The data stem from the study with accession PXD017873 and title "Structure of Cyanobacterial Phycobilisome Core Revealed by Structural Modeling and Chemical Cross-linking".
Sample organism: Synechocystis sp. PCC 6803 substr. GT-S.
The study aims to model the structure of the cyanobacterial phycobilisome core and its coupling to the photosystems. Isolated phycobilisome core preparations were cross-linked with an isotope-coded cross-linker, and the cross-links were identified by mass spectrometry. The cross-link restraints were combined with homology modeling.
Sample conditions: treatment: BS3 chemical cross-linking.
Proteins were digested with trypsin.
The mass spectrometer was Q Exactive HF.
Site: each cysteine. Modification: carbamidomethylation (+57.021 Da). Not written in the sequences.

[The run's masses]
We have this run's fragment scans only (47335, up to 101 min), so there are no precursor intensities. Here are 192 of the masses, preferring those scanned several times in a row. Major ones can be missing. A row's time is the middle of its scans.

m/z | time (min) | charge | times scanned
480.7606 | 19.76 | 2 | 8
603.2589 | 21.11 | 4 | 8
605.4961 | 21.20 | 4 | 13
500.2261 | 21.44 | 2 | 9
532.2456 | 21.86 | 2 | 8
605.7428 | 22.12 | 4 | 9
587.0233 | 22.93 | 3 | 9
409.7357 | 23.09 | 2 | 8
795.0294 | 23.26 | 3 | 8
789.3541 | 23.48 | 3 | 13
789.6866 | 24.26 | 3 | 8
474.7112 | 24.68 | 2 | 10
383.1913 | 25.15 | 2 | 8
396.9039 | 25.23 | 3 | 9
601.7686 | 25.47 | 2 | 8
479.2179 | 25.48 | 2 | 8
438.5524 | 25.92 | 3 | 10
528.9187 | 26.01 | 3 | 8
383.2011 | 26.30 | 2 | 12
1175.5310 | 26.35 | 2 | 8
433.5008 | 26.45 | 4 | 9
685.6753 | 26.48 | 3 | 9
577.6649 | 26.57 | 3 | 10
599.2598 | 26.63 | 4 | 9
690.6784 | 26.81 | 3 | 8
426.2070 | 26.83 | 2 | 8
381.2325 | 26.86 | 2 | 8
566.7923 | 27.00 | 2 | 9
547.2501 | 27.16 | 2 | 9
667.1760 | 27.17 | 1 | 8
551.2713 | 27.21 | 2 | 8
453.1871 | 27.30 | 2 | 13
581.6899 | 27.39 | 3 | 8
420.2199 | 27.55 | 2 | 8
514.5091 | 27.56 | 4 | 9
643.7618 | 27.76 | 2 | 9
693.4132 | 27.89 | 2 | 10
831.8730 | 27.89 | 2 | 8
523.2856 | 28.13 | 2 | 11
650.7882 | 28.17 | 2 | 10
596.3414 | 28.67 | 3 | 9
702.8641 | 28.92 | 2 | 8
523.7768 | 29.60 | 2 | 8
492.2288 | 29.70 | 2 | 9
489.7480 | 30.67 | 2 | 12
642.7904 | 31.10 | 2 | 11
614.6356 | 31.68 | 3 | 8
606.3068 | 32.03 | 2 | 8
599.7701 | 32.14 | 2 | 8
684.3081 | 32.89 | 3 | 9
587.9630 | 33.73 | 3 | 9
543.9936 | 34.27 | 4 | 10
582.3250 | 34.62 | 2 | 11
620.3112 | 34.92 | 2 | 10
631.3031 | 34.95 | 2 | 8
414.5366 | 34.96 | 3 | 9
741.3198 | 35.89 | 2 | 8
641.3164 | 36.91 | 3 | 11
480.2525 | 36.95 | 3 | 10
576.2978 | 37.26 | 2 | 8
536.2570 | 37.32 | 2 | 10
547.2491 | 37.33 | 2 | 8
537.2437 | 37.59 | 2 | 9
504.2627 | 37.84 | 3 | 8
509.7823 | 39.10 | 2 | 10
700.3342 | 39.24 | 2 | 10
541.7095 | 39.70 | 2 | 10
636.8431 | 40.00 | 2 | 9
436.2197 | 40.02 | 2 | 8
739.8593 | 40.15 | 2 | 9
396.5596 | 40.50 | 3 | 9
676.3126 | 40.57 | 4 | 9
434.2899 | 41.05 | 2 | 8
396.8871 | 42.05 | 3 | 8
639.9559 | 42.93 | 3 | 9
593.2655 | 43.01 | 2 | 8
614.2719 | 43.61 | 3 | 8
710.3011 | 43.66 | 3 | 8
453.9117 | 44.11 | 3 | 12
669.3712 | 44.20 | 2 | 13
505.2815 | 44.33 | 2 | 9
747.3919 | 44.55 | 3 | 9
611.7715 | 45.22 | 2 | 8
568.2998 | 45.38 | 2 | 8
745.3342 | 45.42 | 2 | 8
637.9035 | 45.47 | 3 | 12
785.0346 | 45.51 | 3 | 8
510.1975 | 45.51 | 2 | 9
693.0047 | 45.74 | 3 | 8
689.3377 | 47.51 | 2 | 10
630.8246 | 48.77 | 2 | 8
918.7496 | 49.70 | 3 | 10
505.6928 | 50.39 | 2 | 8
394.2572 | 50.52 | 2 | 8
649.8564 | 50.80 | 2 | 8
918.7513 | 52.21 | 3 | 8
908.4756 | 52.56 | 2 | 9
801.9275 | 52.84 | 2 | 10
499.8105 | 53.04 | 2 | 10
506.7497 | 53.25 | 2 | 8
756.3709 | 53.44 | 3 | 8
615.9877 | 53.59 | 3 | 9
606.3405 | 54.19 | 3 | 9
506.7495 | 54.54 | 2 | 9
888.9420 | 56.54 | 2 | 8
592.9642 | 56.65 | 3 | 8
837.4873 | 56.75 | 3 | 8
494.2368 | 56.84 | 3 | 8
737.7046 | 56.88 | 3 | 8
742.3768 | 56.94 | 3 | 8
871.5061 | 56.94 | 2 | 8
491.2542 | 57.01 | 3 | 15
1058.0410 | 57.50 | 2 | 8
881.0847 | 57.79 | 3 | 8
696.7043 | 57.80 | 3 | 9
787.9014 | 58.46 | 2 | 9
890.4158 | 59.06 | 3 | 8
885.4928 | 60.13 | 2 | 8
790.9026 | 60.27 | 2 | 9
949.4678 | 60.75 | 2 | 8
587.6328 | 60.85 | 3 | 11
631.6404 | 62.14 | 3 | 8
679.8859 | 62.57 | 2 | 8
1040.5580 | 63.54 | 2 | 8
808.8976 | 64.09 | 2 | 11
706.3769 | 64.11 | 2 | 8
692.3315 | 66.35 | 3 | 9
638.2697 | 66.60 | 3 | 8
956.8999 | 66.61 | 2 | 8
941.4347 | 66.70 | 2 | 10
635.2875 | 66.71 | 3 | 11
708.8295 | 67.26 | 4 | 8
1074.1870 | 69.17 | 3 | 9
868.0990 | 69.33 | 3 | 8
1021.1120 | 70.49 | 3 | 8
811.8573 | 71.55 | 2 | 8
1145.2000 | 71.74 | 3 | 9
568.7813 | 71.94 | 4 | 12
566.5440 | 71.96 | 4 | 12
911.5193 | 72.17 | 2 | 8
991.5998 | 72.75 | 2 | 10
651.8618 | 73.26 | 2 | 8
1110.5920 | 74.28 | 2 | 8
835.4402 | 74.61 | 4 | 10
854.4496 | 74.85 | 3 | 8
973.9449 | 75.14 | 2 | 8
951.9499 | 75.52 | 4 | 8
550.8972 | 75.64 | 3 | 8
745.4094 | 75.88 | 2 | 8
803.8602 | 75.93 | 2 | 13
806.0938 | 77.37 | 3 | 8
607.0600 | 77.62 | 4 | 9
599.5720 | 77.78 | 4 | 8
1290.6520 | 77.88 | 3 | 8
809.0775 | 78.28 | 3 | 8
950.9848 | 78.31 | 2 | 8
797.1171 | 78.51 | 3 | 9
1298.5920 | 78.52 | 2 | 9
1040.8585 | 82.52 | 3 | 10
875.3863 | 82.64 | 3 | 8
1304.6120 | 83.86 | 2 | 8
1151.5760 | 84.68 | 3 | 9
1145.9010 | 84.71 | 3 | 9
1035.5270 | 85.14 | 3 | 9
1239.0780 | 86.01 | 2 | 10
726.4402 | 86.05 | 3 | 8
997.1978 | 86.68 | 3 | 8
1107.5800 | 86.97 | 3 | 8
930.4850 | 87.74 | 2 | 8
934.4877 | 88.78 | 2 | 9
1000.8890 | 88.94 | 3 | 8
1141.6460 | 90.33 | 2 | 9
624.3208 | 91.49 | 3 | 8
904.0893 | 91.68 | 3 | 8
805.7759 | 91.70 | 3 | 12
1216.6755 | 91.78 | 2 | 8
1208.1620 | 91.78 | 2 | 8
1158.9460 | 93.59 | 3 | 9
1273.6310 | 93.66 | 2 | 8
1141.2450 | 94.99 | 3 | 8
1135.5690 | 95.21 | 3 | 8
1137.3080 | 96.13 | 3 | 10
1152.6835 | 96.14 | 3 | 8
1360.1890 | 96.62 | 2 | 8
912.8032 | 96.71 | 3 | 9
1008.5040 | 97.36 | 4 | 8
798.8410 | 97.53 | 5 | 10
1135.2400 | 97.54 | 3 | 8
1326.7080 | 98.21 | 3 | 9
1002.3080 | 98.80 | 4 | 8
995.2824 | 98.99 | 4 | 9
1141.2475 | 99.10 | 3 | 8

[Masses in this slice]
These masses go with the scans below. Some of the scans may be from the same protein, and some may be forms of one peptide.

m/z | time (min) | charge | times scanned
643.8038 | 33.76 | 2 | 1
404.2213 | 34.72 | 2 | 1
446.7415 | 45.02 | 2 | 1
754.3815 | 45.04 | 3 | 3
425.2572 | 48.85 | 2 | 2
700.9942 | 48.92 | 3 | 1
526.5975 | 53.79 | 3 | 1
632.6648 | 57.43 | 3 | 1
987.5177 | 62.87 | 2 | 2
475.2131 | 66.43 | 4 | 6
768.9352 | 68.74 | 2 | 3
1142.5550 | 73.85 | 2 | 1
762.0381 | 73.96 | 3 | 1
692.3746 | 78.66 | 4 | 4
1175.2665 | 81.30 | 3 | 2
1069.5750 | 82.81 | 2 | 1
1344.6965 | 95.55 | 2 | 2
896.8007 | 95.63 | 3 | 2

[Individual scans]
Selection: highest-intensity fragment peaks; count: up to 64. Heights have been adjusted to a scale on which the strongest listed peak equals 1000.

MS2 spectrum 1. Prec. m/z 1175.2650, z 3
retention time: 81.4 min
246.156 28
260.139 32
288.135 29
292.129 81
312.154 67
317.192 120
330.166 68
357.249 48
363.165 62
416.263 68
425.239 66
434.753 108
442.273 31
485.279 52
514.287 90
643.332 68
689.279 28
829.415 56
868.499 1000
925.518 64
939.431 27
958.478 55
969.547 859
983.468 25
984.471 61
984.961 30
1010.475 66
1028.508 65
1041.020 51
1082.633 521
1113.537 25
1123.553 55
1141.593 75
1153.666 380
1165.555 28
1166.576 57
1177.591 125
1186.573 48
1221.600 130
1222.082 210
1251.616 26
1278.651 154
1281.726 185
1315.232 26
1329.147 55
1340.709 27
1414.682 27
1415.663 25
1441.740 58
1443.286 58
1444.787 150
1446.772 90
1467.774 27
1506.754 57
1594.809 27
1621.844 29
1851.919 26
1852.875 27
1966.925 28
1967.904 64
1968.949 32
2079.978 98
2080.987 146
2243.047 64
Peak identities:
246.16 → y2
317.19 → y3
416.26 → y4
868.50 → y8
434.75 → y8^2
969.55 → y9
485.28 → y9^2
1082.63 → y10
1153.67 → y11
1281.73 → y12
1444.79 → y13
330.17 → b3
514.29 → b5
643.33 → b6
829.42 → b7
1028.51 → b9
1141.59 → b10
1278.65 → b11
1851.92 → b16
1966.93 → b17
2079.98 → b18
2243.05 → b19
1221.60 → b21^2
312.15 → b3-H2O
425.24 → b4-H2O
1010.48 → b9-H2O
1113.54 → b19-NH3^2
292.13 → int YQ
363.17 → int YQA
689.28 → int PAFEED
2080.99 → b18 iso1
Best match: DLTLAEWQALHPAFEEDIYQAITPQQVVAAR
Match probability: 0.99
Other candidates: none close
Source protein: Argininosuccinate lyase (argH, P73257)

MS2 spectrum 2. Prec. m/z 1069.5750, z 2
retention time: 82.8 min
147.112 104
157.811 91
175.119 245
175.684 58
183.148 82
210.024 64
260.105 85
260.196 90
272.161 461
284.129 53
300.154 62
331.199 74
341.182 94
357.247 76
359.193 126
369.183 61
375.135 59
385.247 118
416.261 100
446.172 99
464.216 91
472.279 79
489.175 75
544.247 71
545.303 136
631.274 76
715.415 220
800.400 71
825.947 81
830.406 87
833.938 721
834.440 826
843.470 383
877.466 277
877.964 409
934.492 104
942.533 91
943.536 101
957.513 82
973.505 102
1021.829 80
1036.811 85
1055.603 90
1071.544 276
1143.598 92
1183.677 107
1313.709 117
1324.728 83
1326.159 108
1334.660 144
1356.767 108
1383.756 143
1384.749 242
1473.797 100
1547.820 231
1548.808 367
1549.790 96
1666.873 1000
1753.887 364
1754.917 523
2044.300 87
Peak identities:
175.12 → y1
416.26 → y3
545.30 → y4
715.42 → y6
843.47 → y7
942.53 → y8
1055.60 → y9
1183.68 → y10
1383.76 → y12
1666.87 → y15
833.94 → y15^2
1753.89 → y16
877.47 → y16^2
272.16 → b3
385.25 → b4
472.28 → b5
357.25 → a4
300.15 → int GLE
834.44 → y15^2 iso1
877.96 → y16^2 iso1
943.54 → y8 iso1
Best match: TGIISPGEAEQLVQGLEQIR
Match probability: 0.99
Other candidates: none close
Source protein: Argininosuccinate lyase (argH, P73257)

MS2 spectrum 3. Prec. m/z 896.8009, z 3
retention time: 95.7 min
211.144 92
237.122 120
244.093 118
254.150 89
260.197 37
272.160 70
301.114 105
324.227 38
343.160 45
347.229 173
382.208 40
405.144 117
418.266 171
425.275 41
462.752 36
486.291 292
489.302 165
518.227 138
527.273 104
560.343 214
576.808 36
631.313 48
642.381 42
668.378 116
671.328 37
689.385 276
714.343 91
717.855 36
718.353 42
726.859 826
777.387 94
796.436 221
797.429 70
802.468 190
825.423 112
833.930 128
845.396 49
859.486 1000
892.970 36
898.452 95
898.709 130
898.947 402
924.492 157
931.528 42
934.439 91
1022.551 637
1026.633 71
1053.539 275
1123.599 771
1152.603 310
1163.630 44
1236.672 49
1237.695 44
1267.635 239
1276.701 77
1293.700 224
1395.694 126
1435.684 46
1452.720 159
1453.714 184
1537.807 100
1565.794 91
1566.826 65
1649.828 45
Peak identities:
260.20 → y2
347.23 → y3
418.27 → y4
489.30 → y5
560.34 → y6
689.39 → y7
802.47 → y8
859.49 → y9
1022.55 → y10
1123.60 → y11
1236.67 → y12
1293.70 → y13
211.14 → b2
324.23 → b3
425.28 → b4
668.38 → b6
796.44 → b7
924.49 → b8
1053.54 → b9
1152.60 → b10
1267.64 → b11
1395.69 → b12
1452.72 → b13
1565.79 → b14
272.16 → y6-NH3^2
1435.68 → b13-NH3
1649.83 → b15-NH3
1537.81 → a14
244.09 → int DQ
301.11 → int DQG
343.16 → int VDQ
1453.71 → b13 iso1
Best match: LPLTGWQQEVDQGLTYGLEAAASIK
Match probability: 0.95
Other candidates: none close
Source protein: Guanidine hydrolase (gdmH, P73270)

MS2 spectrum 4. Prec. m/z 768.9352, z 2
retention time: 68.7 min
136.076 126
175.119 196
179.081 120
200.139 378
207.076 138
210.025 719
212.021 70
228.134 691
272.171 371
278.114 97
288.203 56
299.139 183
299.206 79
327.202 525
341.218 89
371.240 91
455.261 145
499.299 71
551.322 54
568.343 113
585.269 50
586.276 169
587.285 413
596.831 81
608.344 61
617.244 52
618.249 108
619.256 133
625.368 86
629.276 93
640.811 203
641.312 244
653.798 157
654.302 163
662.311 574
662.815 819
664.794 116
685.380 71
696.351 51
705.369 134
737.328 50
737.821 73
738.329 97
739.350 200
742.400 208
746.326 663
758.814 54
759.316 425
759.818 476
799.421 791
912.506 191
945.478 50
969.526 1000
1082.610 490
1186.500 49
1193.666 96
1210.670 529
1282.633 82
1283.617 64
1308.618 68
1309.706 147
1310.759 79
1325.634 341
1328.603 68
Peak identities:
175.12 → y1
272.17 → y2
371.24 → y3
499.30 → y4
685.38 → y5
742.40 → y6
799.42 → y7
912.51 → y8
969.53 → y9
1082.61 → y10
1210.67 → y11
228.13 → b2
327.20 → b3
455.26 → b4
568.34 → b5
625.37 → b6
551.32 → b5-NH3
608.34 → b6-NH3
200.14 → a2
299.21 → a3
341.22 → int LVQ
Best match: NLVQLGIGGWQVPR
Match probability: 0.99
Other candidates: none close
Source protein: Guanidine hydrolase (gdmH, P73270)

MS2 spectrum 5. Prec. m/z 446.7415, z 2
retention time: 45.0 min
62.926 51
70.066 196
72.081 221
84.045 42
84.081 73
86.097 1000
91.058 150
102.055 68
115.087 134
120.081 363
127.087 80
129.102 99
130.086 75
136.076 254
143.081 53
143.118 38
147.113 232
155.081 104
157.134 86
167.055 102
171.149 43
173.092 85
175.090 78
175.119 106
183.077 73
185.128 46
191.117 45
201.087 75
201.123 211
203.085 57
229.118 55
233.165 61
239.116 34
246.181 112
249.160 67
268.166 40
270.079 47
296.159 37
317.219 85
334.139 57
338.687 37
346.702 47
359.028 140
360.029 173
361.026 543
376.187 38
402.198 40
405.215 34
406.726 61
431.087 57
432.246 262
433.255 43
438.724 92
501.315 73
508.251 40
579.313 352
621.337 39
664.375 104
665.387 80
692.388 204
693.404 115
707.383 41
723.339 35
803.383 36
Peak identities:
147.11 → y1
246.18 → y2
317.22 → y3
432.25 → y4
579.31 → y5
346.70 → y6^2
201.09 → b2
129.10 → y1-H2O
130.09 → y1-NH3
183.08 → b2-H2O
296.16 → b3-H2O
102.06 → a1
173.09 → a2
157.13 → int AL-CO
185.13 → int AL
334.14 → int FDA
376.19 → int LFD
72.08 → imm V
84.05 → imm E-H2O
84.08 → imm K-NH3
86.10 → imm L/I
120.08 → imm F
Best match: EALFDAVK
Match probability: 0.99
Other candidates: none close
Source protein: Argininosuccinate lyase (argH, P73257)

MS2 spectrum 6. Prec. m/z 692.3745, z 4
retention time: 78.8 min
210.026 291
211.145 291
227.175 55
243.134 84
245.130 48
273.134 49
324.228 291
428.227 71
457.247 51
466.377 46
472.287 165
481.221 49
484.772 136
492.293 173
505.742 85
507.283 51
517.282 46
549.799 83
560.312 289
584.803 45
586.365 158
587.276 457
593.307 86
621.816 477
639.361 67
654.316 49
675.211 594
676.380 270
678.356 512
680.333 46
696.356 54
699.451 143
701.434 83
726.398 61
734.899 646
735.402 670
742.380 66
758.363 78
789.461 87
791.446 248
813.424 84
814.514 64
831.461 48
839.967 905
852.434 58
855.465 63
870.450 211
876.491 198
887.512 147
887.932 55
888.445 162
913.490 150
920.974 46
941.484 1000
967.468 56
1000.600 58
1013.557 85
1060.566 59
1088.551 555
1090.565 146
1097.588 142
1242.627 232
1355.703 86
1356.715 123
Peak identities:
472.29 → y4
676.38 → y6
789.46 → y7
876.49 → y8
1013.56 → y9
507.28 → y9^2
1242.63 → y12
621.82 → y12^2
1355.70 → y13
678.36 → y13^2
734.90 → y14^2
839.97 → y16^2
560.31 → y16^3
913.49 → y17^2
492.29 → b5
639.36 → b6
726.40 → b7
813.42 → b8
870.45 → b9
941.48 → b10
1088.55 → b11
593.31 → b12^2
791.45 → b16^2
831.46 → y16-NH3^2
852.43 → b9-H2O
211.15 → int PI
227.18 → int II
245.13 → int FP
324.23 → int PII
735.40 → y14^2 iso1
1356.72 → y13 iso1
Best match: GIAHIFSSGAFPIILGGDHSIGFPTVR
Match probability: 0.99
Other candidates: none close
Source protein: Guanidine hydrolase (gdmH, P73270)

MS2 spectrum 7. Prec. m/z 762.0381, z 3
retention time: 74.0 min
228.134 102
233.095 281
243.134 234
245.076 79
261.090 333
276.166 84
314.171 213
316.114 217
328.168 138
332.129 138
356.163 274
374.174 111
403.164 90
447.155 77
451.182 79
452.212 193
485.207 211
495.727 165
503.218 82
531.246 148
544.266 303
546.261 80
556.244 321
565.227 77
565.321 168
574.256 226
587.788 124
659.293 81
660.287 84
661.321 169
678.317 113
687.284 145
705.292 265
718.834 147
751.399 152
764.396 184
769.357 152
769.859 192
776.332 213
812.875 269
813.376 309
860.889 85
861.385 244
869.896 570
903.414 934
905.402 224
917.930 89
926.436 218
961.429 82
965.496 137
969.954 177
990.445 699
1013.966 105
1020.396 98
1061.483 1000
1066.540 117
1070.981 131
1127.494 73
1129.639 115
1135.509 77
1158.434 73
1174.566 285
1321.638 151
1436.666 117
Peak identities:
751.40 → y7
965.50 → y9
1066.54 → y10
314.17 → b3
1321.64 → y13-NH3
661.32 → y13-NH3^2
Best match: LAEAVAEDFSNATDVADYLAAK
Match probability: 0.60
Other candidates: none close
Source protein: Argininosuccinate lyase (argH, P73257), if the peptide is right
Probably mixed in: EMIEAMAEDSSLNSTDFIASPFDHMTR [z=4] - b2 261.09, y2 276.17, b3 374.17, b4 503.22, y4 544.27, b5 574.26, y5 659.29, b6 705.29, b7 776.33, y7 903.41, y8 990.45, b9 1020.40, y9 1061.48, y10 1174.57, y12 1436.67

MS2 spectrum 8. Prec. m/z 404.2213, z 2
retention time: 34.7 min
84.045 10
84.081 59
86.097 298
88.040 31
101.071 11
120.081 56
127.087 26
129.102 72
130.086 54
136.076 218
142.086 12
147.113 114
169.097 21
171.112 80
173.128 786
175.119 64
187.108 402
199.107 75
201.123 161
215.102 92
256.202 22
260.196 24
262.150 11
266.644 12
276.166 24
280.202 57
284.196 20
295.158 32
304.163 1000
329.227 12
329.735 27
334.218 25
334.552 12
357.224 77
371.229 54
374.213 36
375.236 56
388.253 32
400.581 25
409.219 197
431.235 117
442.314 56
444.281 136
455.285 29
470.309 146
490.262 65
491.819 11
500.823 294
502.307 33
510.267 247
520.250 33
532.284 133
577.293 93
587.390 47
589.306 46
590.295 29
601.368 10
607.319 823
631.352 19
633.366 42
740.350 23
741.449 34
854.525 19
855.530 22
Peak identities:
175.12 → y1
262.15 → y2
409.22 → y3
510.27 → y4
607.32 → y5
304.16 → y5^2
201.12 → b2
589.31 → y5-H2O
590.30 → y5-NH3
295.16 → y5-H2O^2
173.13 → a2
171.11 → int PT-CO
199.11 → int PT
86.10 → imm L/I
120.08 → imm F
Best match: SIPTFSR
Match probability: 0.98
Other candidates: none close
Source protein: Guanidine hydrolase (gdmH, P73270)

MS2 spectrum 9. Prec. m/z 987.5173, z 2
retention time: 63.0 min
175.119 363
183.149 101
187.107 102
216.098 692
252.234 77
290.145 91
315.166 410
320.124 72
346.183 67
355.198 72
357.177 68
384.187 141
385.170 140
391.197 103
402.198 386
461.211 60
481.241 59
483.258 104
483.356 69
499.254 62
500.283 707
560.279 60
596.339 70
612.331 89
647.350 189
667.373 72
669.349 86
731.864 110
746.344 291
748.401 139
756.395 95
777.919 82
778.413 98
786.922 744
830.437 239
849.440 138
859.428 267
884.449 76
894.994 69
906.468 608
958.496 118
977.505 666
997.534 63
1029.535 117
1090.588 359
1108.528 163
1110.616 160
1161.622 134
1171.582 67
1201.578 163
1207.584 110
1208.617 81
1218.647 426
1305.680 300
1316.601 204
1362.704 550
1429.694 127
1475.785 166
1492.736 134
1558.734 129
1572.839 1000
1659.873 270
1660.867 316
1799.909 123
Peak identities:
175.12 → y1
290.15 → y2
500.28 → y4
647.35 → y5
748.40 → y6
849.44 → y7
906.47 → y8
977.51 → y9
1090.59 → y10
1161.62 → y11
1218.65 → y12
1305.68 → y13
1362.70 → y14
1475.79 → y15
1572.84 → y16
786.92 → y16^2
1659.87 → y17
830.44 → y17^2
216.10 → b2
315.17 → b3
402.20 → b4
499.25 → b5
612.33 → b6
669.35 → b7
756.40 → b8
884.45 → b10
997.53 → b11
1799.91 → b19
483.26 → y4-NH3
777.92 → y16-H2O^2
778.41 → y16-NH3^2
384.19 → b4-H2O
385.17 → b4-NH3
481.24 → b5-H2O
1208.62 → b14-H2O
187.11 → int VS
355.20 → int SPLG
1660.87 → y17 iso1
Best match: TNVSPLGSGALAGTTFPIDR
Match probability: 0.99
Other candidates: none close
Source protein: Argininosuccinate lyase (argH, P73257)

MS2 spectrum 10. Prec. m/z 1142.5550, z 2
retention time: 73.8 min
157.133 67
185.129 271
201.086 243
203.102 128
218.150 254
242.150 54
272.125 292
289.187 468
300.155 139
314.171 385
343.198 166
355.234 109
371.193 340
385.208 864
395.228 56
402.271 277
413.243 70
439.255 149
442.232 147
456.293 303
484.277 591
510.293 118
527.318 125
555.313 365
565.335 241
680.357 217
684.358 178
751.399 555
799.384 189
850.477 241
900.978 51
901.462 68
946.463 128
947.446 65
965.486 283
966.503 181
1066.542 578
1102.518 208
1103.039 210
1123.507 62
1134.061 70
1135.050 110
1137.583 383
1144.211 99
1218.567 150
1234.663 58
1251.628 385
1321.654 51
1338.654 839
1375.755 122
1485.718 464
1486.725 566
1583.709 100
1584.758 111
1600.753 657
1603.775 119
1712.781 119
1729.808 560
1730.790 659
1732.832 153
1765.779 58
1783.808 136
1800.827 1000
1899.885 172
Peak identities:
218.15 → y2
289.19 → y3
402.27 → y4
565.34 → y5
680.36 → y6
751.40 → y7
850.48 → y8
965.49 → y9
1066.54 → y10
1137.58 → y11
1251.63 → y12
1338.65 → y13
1485.72 → y14
1600.75 → y15
1729.81 → y16
1800.83 → y17
1899.89 → y18
185.13 → b2
314.17 → b3
385.21 → b4
484.28 → b5
555.31 → b6
684.36 → b7
799.38 → b8
946.46 → b9
1218.57 → b12
1583.71 → y15-NH3
1712.78 → y16-NH3
1783.81 → y17-NH3
157.13 → a2
527.32 → a6
201.09 → int AE
242.15 → int AVA
272.13 → int AEA
300.16 → int EAV
371.19 → int AEAV
1486.73 → y14 iso1
Best match: LAEAVAEDFSNATDVADYLAAK
Match probability: 0.99
Other candidates: none close
Source protein: Argininosuccinate lyase (argH, P73257)

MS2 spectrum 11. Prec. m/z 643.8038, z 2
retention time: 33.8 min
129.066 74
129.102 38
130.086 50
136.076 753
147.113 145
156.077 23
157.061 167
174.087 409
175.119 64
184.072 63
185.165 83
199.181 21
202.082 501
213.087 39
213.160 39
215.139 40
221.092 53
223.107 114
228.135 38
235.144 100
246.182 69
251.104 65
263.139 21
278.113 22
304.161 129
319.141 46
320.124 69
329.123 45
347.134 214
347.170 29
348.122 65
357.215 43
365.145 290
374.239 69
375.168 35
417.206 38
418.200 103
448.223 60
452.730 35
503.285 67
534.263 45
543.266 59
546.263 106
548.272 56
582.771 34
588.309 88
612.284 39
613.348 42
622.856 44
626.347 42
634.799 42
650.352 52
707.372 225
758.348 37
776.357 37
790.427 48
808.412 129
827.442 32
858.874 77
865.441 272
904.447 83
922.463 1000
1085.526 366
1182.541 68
Peak identities:
147.11 → y1
246.18 → y2
374.24 → y3
503.29 → y4
650.35 → y5
707.37 → y6
865.44 → y8
922.46 → y9
1085.53 → y10
543.27 → y10^2
202.08 → b2
365.15 → b3
129.10 → y1-H2O
130.09 → y1-NH3
357.22 → y3-NH3
904.45 → y9-H2O
452.73 → y9-H2O^2
534.26 → y10-H2O^2
184.07 → b2-H2O
347.13 → b3-H2O
348.12 → b3-NH3
174.09 → a2
634.80 → p-H2O^2
221.09 → int YG
223.11 → int SY-CO
228.14 → int QV
251.10 → int SY
278.11 → int YGG
136.08 → imm Y
Best match: NSYGGTGFEQVK
Match probability: 0.99
Other candidates: none close
Source protein: Argininosuccinate lyase (argH, P73257)

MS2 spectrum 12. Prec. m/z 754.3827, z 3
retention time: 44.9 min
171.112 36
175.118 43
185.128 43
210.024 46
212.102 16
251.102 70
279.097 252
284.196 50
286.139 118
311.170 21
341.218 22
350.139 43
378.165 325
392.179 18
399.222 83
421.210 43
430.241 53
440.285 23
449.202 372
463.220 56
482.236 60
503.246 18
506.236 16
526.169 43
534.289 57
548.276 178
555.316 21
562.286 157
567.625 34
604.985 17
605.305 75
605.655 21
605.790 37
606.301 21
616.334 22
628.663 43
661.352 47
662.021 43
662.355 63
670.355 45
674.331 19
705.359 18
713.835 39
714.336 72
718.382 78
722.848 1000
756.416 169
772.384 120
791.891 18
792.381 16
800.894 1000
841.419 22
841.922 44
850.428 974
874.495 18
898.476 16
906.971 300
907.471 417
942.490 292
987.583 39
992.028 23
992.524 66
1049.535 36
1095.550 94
Peak identities:
175.12 → y1
430.24 → y4
1095.55 → y10
548.28 → y10^2
605.79 → y11^2
722.85 → y13^2
772.38 → y14^2
800.89 → y15^2
850.43 → y16^2
906.97 → y17^2
942.49 → y18^2
628.66 → y18^3
992.03 → y19^2
1049.54 → y20^2
279.10 → b2
378.17 → b3
449.20 → b4
562.29 → b5
661.35 → b6
718.38 → b7
714.34 → y13-NH3^2
791.89 → y15-H2O^2
792.38 → y15-NH3^2
841.42 → y16-H2O^2
841.92 → y16-NH3^2
251.10 → a2
421.21 → a4
534.29 → a5
171.11 → int VA
185.13 → int AI
284.20 → int VAI
286.14 → int DVA
341.22 → int AIVG
399.22 → int DVAI
907.47 → y17^2 iso1
Best match: YDVAIVGVPHDSGTTYRPGTR
Match probability: 0.99
Other candidates: none close
Source protein: Guanidine hydrolase (gdmH, P73270)

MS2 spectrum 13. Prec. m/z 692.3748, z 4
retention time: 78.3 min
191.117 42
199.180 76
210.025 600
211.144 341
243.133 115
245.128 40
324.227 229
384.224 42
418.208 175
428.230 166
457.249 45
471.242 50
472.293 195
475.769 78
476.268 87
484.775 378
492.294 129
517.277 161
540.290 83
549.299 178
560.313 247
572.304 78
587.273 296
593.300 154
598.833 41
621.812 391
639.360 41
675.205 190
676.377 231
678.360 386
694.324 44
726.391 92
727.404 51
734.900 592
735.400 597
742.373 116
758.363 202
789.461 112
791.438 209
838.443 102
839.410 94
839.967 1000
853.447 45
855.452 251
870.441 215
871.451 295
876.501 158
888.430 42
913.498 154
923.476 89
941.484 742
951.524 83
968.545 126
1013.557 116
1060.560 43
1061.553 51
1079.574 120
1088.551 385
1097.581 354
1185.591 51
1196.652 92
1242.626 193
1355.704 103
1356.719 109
The same precursor as scan 6 and at about the same time. Recurring here: scan 6's y12, y12^2, y13, y13^2, y14^2, y16^2, y16^3 and y17^2.
Peak identities:
472.29 → y4
676.38 → y6
789.46 → y7
876.50 → y8
1013.56 → y9
1242.63 → y12
621.81 → y12^2
1355.70 → y13
678.36 → y13^2
734.90 → y14^2
839.97 → y16^2
560.31 → y16^3
913.50 → y17^2
492.29 → b5
639.36 → b6
726.39 → b7
870.44 → b9
941.48 → b10
471.24 → b10^2
1088.55 → b11
1185.59 → b12
593.30 → b12^2
791.44 → b16^2
968.55 → y19-H2O^2
923.48 → b10-H2O
1060.56 → a11
211.14 → int PI
245.13 → int FP
324.23 → int PII
735.40 → y14^2 iso1
1356.72 → y13 iso1
Best match: GIAHIFSSGAFPIILGGDHSIGFPTVR
Match probability: 0.99
Other candidates: none close
Source protein: Guanidine hydrolase (gdmH, P73270)

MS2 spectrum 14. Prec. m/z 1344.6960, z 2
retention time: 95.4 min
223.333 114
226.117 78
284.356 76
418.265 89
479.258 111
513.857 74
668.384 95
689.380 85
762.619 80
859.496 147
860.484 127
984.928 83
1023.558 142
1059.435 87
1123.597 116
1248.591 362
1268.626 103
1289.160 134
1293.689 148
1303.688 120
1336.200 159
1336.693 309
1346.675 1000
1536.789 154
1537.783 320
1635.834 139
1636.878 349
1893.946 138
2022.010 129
Same neutral mass as scan 3, at another charge and at about the same time. The peaks in common include that scan's b6, y4, y7, y9, y11 and y13.
Peak identities:
418.27 → y4
689.38 → y7
859.50 → y9
1123.60 → y11
1293.69 → y13
1536.79 → y15
1635.83 → y16
668.38 → b6
1336.20 → p-NH3^2
1336.69 → p-NH3^2 iso1
Best match: LPLTGWQQEVDQGLTYGLEAAASIK
Match probability: 0.90
Other candidates: none close
Source protein: Guanidine hydrolase (gdmH, P73270)

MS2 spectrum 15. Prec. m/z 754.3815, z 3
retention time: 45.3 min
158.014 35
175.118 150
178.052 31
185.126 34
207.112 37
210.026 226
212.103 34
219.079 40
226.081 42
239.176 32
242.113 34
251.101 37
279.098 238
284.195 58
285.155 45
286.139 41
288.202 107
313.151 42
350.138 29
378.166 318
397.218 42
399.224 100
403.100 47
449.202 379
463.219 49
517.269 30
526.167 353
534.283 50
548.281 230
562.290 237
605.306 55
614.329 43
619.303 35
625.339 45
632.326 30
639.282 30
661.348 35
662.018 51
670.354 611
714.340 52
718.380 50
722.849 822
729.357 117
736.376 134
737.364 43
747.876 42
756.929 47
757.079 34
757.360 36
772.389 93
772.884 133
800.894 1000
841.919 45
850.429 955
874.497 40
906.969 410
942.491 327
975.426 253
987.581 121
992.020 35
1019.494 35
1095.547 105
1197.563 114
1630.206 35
The same precursor as scan 12 and at about the same time. Recurring here: scan 12's y10^2, y13^2, y14^2, y15^2, y16^2, y17^2, y18^2 and y19^2.
Peak identities:
175.12 → y1
1095.55 → y10
548.28 → y10^2
722.85 → y13^2
772.39 → y14^2
800.89 → y15^2
850.43 → y16^2
906.97 → y17^2
942.49 → y18^2
992.02 → y19^2
279.10 → b2
378.17 → b3
449.20 → b4
562.29 → b5
661.35 → b6
718.38 → b7
207.11 → y4-NH3^2
714.34 → y13-NH3^2
841.92 → y16-NH3^2
517.27 → b10-H2O^2
747.88 → b15-H2O^2
251.10 → a2
185.13 → int AI
284.20 → int VAI
286.14 → int DVA
399.22 → int DVAI
772.88 → y14^2 iso1
Best match: YDVAIVGVPHDSGTTYRPGTR
Match probability: 0.90
Other candidates: none close
Source protein: Guanidine hydrolase (gdmH, P73270)

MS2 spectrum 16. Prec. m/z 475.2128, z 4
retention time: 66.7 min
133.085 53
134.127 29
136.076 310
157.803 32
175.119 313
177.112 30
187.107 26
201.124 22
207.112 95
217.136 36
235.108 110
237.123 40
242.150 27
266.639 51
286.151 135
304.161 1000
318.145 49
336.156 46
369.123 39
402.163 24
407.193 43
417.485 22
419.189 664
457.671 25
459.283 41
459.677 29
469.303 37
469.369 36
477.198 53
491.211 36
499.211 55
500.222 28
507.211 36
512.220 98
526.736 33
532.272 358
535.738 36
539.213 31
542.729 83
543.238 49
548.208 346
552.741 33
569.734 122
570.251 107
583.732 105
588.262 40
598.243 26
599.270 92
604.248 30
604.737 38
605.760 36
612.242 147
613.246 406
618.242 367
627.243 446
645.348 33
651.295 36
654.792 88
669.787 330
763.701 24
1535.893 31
Peak identities: no ion series assigned
Best match: no peptide assigned

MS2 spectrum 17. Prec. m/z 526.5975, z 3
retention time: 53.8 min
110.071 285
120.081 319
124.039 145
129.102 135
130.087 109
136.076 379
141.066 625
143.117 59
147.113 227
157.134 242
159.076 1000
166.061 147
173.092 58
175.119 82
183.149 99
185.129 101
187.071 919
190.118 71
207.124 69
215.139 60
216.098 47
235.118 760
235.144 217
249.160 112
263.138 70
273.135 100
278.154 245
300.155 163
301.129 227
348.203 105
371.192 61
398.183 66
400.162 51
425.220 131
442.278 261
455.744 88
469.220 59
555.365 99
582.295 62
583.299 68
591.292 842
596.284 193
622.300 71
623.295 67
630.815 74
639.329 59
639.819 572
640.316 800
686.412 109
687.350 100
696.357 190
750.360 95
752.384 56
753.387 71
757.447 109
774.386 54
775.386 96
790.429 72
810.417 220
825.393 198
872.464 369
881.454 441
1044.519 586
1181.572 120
Peak identities:
147.11 → y1
278.15 → y2
425.22 → y3
640.32 → y5
810.42 → y7
881.45 → y8
1044.52 → y9
1181.57 → y10
591.29 → y10^2
639.82 → y11^2
696.36 → y12^2
187.07 → b2
300.16 → b3
825.39 → b8
129.10 → y1-H2O
130.09 → y1-NH3
622.30 → y5-H2O
630.82 → y11-H2O^2
687.35 → y12-H2O^2
750.36 → b7-H2O
159.08 → a2
207.12 → int PH-CO
216.10 → int NT
235.12 → int PH
273.14 → int HY-CO
301.13 → int HY
348.20 → int LPH
398.18 → int PHY
469.22 → int PHYA
639.33 → int PHYAGI
110.07 → imm H
120.08 → imm F
136.08 → imm Y
Best match: GELPHYAGINTFMK
Match probability: 0.99
Other candidates: none close
Source protein: Guanidine hydrolase (gdmH, P73270)

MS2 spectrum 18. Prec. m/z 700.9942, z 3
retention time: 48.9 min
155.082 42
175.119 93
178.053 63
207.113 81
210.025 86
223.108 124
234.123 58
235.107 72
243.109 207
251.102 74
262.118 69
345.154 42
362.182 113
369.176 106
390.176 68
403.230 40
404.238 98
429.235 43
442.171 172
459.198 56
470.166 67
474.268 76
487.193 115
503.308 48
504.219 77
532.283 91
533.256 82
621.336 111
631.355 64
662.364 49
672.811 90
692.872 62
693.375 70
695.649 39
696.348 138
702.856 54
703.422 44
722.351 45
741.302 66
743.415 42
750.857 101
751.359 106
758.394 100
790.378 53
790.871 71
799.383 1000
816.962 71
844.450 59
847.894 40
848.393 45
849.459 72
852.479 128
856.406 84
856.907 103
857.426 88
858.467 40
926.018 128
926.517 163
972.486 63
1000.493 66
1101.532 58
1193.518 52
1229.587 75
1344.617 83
Peak identities:
175.12 → y1
403.23 → y3
474.27 → y4
621.34 → y5
758.39 → y6
429.24 → y7^2
972.49 → y8
1101.53 → y9
1229.59 → y10
1344.62 → y11
672.81 → y11^2
722.35 → y12^2
750.86 → y13^2
799.38 → y14^2
856.41 → y15^2
243.11 → b3
390.18 → b4
504.22 → b5
790.38 → y14-H2O^2
790.87 → y14-NH3^2
847.89 → y15-NH3^2
487.19 → b5-NH3
362.18 → a4
155.08 → int PG
234.12 → int NF-CO
262.12 → int NF
369.18 → int PGVD
751.36 → y13^2 iso1
848.39 → y15-NH3^2 iso1
856.91 → y15^2 iso1
Best match: AGNFNPGVDQEDVHFAVER
Match probability: 0.99
Other candidates: none close
Source protein: Argininosuccinate lyase (argH, P73257)

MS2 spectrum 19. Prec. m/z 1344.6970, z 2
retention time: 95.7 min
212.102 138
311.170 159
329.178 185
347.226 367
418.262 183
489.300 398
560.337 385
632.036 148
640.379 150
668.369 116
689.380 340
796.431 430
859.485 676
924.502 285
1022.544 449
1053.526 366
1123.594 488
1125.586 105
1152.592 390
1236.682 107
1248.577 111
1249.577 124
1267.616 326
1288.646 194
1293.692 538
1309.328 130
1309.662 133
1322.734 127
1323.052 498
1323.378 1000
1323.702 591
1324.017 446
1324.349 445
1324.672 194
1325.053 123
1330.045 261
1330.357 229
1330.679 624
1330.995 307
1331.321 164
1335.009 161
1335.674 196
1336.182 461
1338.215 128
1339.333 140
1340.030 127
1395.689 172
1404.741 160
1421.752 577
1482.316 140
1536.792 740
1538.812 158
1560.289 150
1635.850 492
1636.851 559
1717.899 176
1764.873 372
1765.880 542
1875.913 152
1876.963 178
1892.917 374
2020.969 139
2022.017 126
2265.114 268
The same neutral mass as scan 3, in a different charge state and at about the same time. The peaks in common include that scan's y5, y6, y7, y9, y10, y11, y12 and y13.
Peak identities:
347.23 → y3
418.26 → y4
489.30 → y5
560.34 → y6
689.38 → y7
859.49 → y9
1022.54 → y10
1123.59 → y11
1236.68 → y12
1293.69 → y13
1421.75 → y14
1536.79 → y15
1635.85 → y16
1764.87 → y17
1892.92 → y18
668.37 → b6
796.43 → b7
924.50 → b8
1053.53 → b9
1152.59 → b10
1267.62 → b11
1395.69 → b12
1404.74 → y14-NH3
1875.91 → y18-NH3
640.38 → a6
1335.67 → p-H2O^2
1336.18 → p-NH3^2
1636.85 → y16 iso1
1765.88 → y17 iso1
Best match: LPLTGWQQEVDQGLTYGLEAAASIK
Match probability: 0.99
Other candidates: none close
Source protein: Guanidine hydrolase (gdmH, P73270)

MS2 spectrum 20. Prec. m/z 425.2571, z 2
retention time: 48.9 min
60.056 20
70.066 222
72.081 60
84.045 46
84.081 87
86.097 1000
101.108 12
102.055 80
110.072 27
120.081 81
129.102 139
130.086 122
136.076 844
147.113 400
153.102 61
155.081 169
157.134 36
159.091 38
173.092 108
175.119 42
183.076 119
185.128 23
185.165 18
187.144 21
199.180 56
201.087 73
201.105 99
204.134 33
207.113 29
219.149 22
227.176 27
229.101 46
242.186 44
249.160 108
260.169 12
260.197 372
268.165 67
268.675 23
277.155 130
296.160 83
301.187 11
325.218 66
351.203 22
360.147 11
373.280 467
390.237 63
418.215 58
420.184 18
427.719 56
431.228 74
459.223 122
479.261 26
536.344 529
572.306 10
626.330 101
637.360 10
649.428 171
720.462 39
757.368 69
Peak identities:
147.11 → y1
260.20 → y2
373.28 → y3
536.34 → y4
268.68 → y4^2
649.43 → y5
325.22 → y5^2
720.46 → y6
201.09 → b2
129.10 → y1-H2O
130.09 → y1-NH3
242.19 → y2-H2O
183.08 → b2-H2O
296.16 → b3-H2O
459.22 → b4-H2O
572.31 → b5-H2O
102.06 → a1
173.09 → a2
157.13 → int AL-CO
185.13 → int AL
199.18 → int LL-CO
227.18 → int LL
249.16 → int LY-CO
277.16 → int LY
390.24 → int LYL
84.05 → imm E-H2O
84.08 → imm K-NH3
86.10 → imm L/I
101.11 → imm K
136.08 → imm Y
Best match: EALYLLK
Match probability: 0.99
Other candidates: none close
Source protein: Guanidine hydrolase (gdmH, P73270)

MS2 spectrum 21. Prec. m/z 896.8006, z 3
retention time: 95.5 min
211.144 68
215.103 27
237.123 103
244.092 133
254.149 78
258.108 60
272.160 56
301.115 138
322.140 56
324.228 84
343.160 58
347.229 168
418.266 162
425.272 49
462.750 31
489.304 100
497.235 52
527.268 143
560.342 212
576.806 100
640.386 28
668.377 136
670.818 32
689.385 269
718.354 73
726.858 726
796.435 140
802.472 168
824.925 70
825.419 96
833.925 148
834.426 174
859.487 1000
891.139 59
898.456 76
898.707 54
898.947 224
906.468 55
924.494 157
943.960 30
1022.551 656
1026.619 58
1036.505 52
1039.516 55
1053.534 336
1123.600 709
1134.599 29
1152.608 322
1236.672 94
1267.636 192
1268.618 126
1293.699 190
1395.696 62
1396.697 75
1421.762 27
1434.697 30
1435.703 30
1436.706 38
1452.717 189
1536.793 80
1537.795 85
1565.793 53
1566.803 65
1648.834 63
The same neutral mass as scan 19, at another charge and at about the same time. Shared peaks include that scan's y7, y9, y10, y11, y12, y13, y14 and y15.
Peak identities:
347.23 → y3
418.27 → y4
489.30 → y5
560.34 → y6
689.39 → y7
802.47 → y8
859.49 → y9
1022.55 → y10
1123.60 → y11
1236.67 → y12
1293.70 → y13
1421.76 → y14
1536.79 → y15
211.14 → b2
324.23 → b3
425.27 → b4
668.38 → b6
796.44 → b7
924.49 → b8
1053.53 → b9
1152.61 → b10
1267.64 → b11
1395.70 → b12
1452.72 → b13
1565.79 → b14
272.16 → y6-NH3^2
1036.51 → b9-NH3
1134.60 → b10-H2O
1434.70 → b13-H2O
1648.83 → b15-H2O
640.39 → a6
1537.80 → a14
215.10 → int VD
244.09 → int DQ
258.11 → int QE
301.12 → int DQG
322.14 → int TYG
343.16 → int VDQ
1396.70 → b12 iso1
1435.70 → b13-H2O iso1
1436.71 → b13-H2O iso2
1566.80 → b14 iso1
Best match: LPLTGWQQEVDQGLTYGLEAAASIK
Match probability: 0.75
Other candidates: PLLTGWQQEVDQGLTYGLEAAASIK - 0.25
The peaks leave doubt about the order of one residue pair.
Source protein: Guanidine hydrolase (gdmH, P73270), if the peptide is right

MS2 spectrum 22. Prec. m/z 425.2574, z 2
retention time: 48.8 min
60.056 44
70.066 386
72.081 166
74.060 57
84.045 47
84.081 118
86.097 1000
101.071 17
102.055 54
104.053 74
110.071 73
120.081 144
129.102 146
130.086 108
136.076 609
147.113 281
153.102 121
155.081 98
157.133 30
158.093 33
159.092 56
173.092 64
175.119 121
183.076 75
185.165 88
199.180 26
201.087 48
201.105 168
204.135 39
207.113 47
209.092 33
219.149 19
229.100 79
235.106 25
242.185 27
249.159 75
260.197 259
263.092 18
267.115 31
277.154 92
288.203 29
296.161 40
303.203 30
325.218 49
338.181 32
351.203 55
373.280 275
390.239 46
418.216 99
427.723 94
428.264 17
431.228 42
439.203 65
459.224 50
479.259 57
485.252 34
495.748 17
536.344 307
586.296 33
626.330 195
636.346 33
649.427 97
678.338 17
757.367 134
The same precursor as scan 20 and at about the same time. Shared peaks include that scan's b2, y1, y2, y3, y4, y5 and y5^2.
Peak identities:
147.11 → y1
260.20 → y2
373.28 → y3
536.34 → y4
649.43 → y5
325.22 → y5^2
201.09 → b2
129.10 → y1-H2O
130.09 → y1-NH3
242.19 → y2-H2O
183.08 → b2-H2O
296.16 → b3-H2O
459.22 → b4-H2O
102.06 → a1
173.09 → a2
249.16 → int LY-CO
277.15 → int LY
390.24 → int LYL
84.05 → imm E-H2O
84.08 → imm K-NH3
86.10 → imm L/I
136.08 → imm Y
Best match: EALYLLK
Match probability: 0.99
Other candidates: none close
Source protein: Guanidine hydrolase (gdmH, P73270)

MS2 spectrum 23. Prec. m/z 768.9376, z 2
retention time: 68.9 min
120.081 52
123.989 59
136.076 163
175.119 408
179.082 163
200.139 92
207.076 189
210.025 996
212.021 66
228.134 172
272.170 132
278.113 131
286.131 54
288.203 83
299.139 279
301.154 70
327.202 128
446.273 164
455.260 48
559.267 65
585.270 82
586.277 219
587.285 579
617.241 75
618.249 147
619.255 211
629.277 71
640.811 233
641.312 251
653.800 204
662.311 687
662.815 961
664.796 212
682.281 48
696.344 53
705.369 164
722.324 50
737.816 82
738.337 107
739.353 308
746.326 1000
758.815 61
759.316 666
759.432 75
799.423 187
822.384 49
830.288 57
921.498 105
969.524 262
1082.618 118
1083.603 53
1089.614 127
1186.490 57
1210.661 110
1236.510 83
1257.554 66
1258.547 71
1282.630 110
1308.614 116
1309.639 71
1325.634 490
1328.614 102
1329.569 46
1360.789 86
Same precursor as scan 4 and at about the same time. Shared peaks include scan 4's b3, b4, y1, y2, y7, y9, y10 and y11.
Peak identities:
175.12 → y1
272.17 → y2
799.42 → y7
969.52 → y9
1082.62 → y10
1210.66 → y11
228.13 → b2
327.20 → b3
455.26 → b4
200.14 → a2
Best match: NLVQLGIGGWQVPR
Match probability: 0.90
Other candidates: none close
Source protein: Guanidine hydrolase (gdmH, P73270)

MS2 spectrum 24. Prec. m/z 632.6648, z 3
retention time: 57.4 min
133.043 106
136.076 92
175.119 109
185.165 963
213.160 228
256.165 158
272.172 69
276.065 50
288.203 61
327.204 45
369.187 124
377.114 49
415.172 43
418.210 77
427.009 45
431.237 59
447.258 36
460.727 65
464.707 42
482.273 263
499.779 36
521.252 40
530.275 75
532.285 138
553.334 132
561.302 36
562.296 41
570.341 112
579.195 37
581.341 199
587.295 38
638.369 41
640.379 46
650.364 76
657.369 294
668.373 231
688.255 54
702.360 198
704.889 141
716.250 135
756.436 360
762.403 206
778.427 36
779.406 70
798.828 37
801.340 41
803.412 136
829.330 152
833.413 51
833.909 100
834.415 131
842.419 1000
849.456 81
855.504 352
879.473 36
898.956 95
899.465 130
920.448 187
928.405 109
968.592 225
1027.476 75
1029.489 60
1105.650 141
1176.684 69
Peak identities:
175.12 → y1
272.17 → y2
570.34 → y5
657.37 → y6
756.44 → y7
855.50 → y8
968.59 → y9
1105.65 → y10
1176.68 → y11
704.89 → y13^2
762.40 → y14^2
842.42 → y15^2
898.96 → y16^2
213.16 → b2
928.41 → b8
464.71 → b8^2
521.25 → b9^2
833.41 → y15-H2O^2
833.91 → y15-NH3^2
185.17 → a2
276.07 → int CD
377.11 → int CDT
133.04 → imm C(cam)
834.42 → y15-NH3^2 iso1
899.47 → y16^2 iso1
Best match: VICDTMAHLVVSGQLPR
Match probability: 0.99
Other candidates: none close
Source protein: Guanidine hydrolase (gdmH, P73270)

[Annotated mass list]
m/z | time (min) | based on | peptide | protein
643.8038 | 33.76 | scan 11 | NSYGGTGFEQVK | argH
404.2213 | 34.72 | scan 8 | SIPTFSR | gdmH
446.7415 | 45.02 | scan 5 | EALFDAVK | argH
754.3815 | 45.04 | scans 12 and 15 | YDVAIVGVPHDSGTTYRPGTR | gdmH
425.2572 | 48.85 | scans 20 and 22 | EALYLLK | gdmH
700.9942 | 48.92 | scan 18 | AGNFNPGVDQEDVHFAVER | argH
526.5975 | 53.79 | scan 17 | GELPHYAGINTFMK | gdmH
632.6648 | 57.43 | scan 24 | VICDTMAHLVVSGQLPR | gdmH
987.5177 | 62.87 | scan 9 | TNVSPLGSGALAGTTFPIDR | argH
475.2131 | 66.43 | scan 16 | unknown | -
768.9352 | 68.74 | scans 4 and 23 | NLVQLGIGGWQVPR | gdmH
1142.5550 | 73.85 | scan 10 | LAEAVAEDFSNATDVADYLAAK | argH
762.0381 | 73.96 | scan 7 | LAEAVAEDFSNATDVADYLAAK (uncertain) | argH, if the peptide is right
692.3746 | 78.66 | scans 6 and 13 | GIAHIFSSGAFPIILGGDHSIGFPTVR | gdmH
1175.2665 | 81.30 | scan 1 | DLTLAEWQALHPAFEEDIYQAITPQQVVAAR | argH
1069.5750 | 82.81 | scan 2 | TGIISPGEAEQLVQGLEQIR | argH
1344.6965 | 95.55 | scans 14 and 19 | LPLTGWQQEVDQGLTYGLEAAASIK | gdmH
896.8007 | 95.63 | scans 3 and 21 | LPLTGWQQEVDQGLTYGLEAAASIK | gdmH

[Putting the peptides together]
- Scans 1, 2, 5, 9, 10, 11 and 18: 7 peptides of Argininosuccinate lyase (argH, P73257). These scans cover residues 49-68, 73-91, 191-210, 327-334, 358-379 and 406-448 of its 461 residues. Scan 7 may belong here too.
- Scans 3, 4, 6, 8, 12, 13, 14, 15, 17, 19, 20, 22, 23 and 24: 8 peptides of Guanidine hydrolase (gdmH, P73270). These scans cover residues 23-47, 50-70, 83-103, 156-182, 231-244, 315-321 and 354-370 of its 390 residues. Scan 21 may belong here too.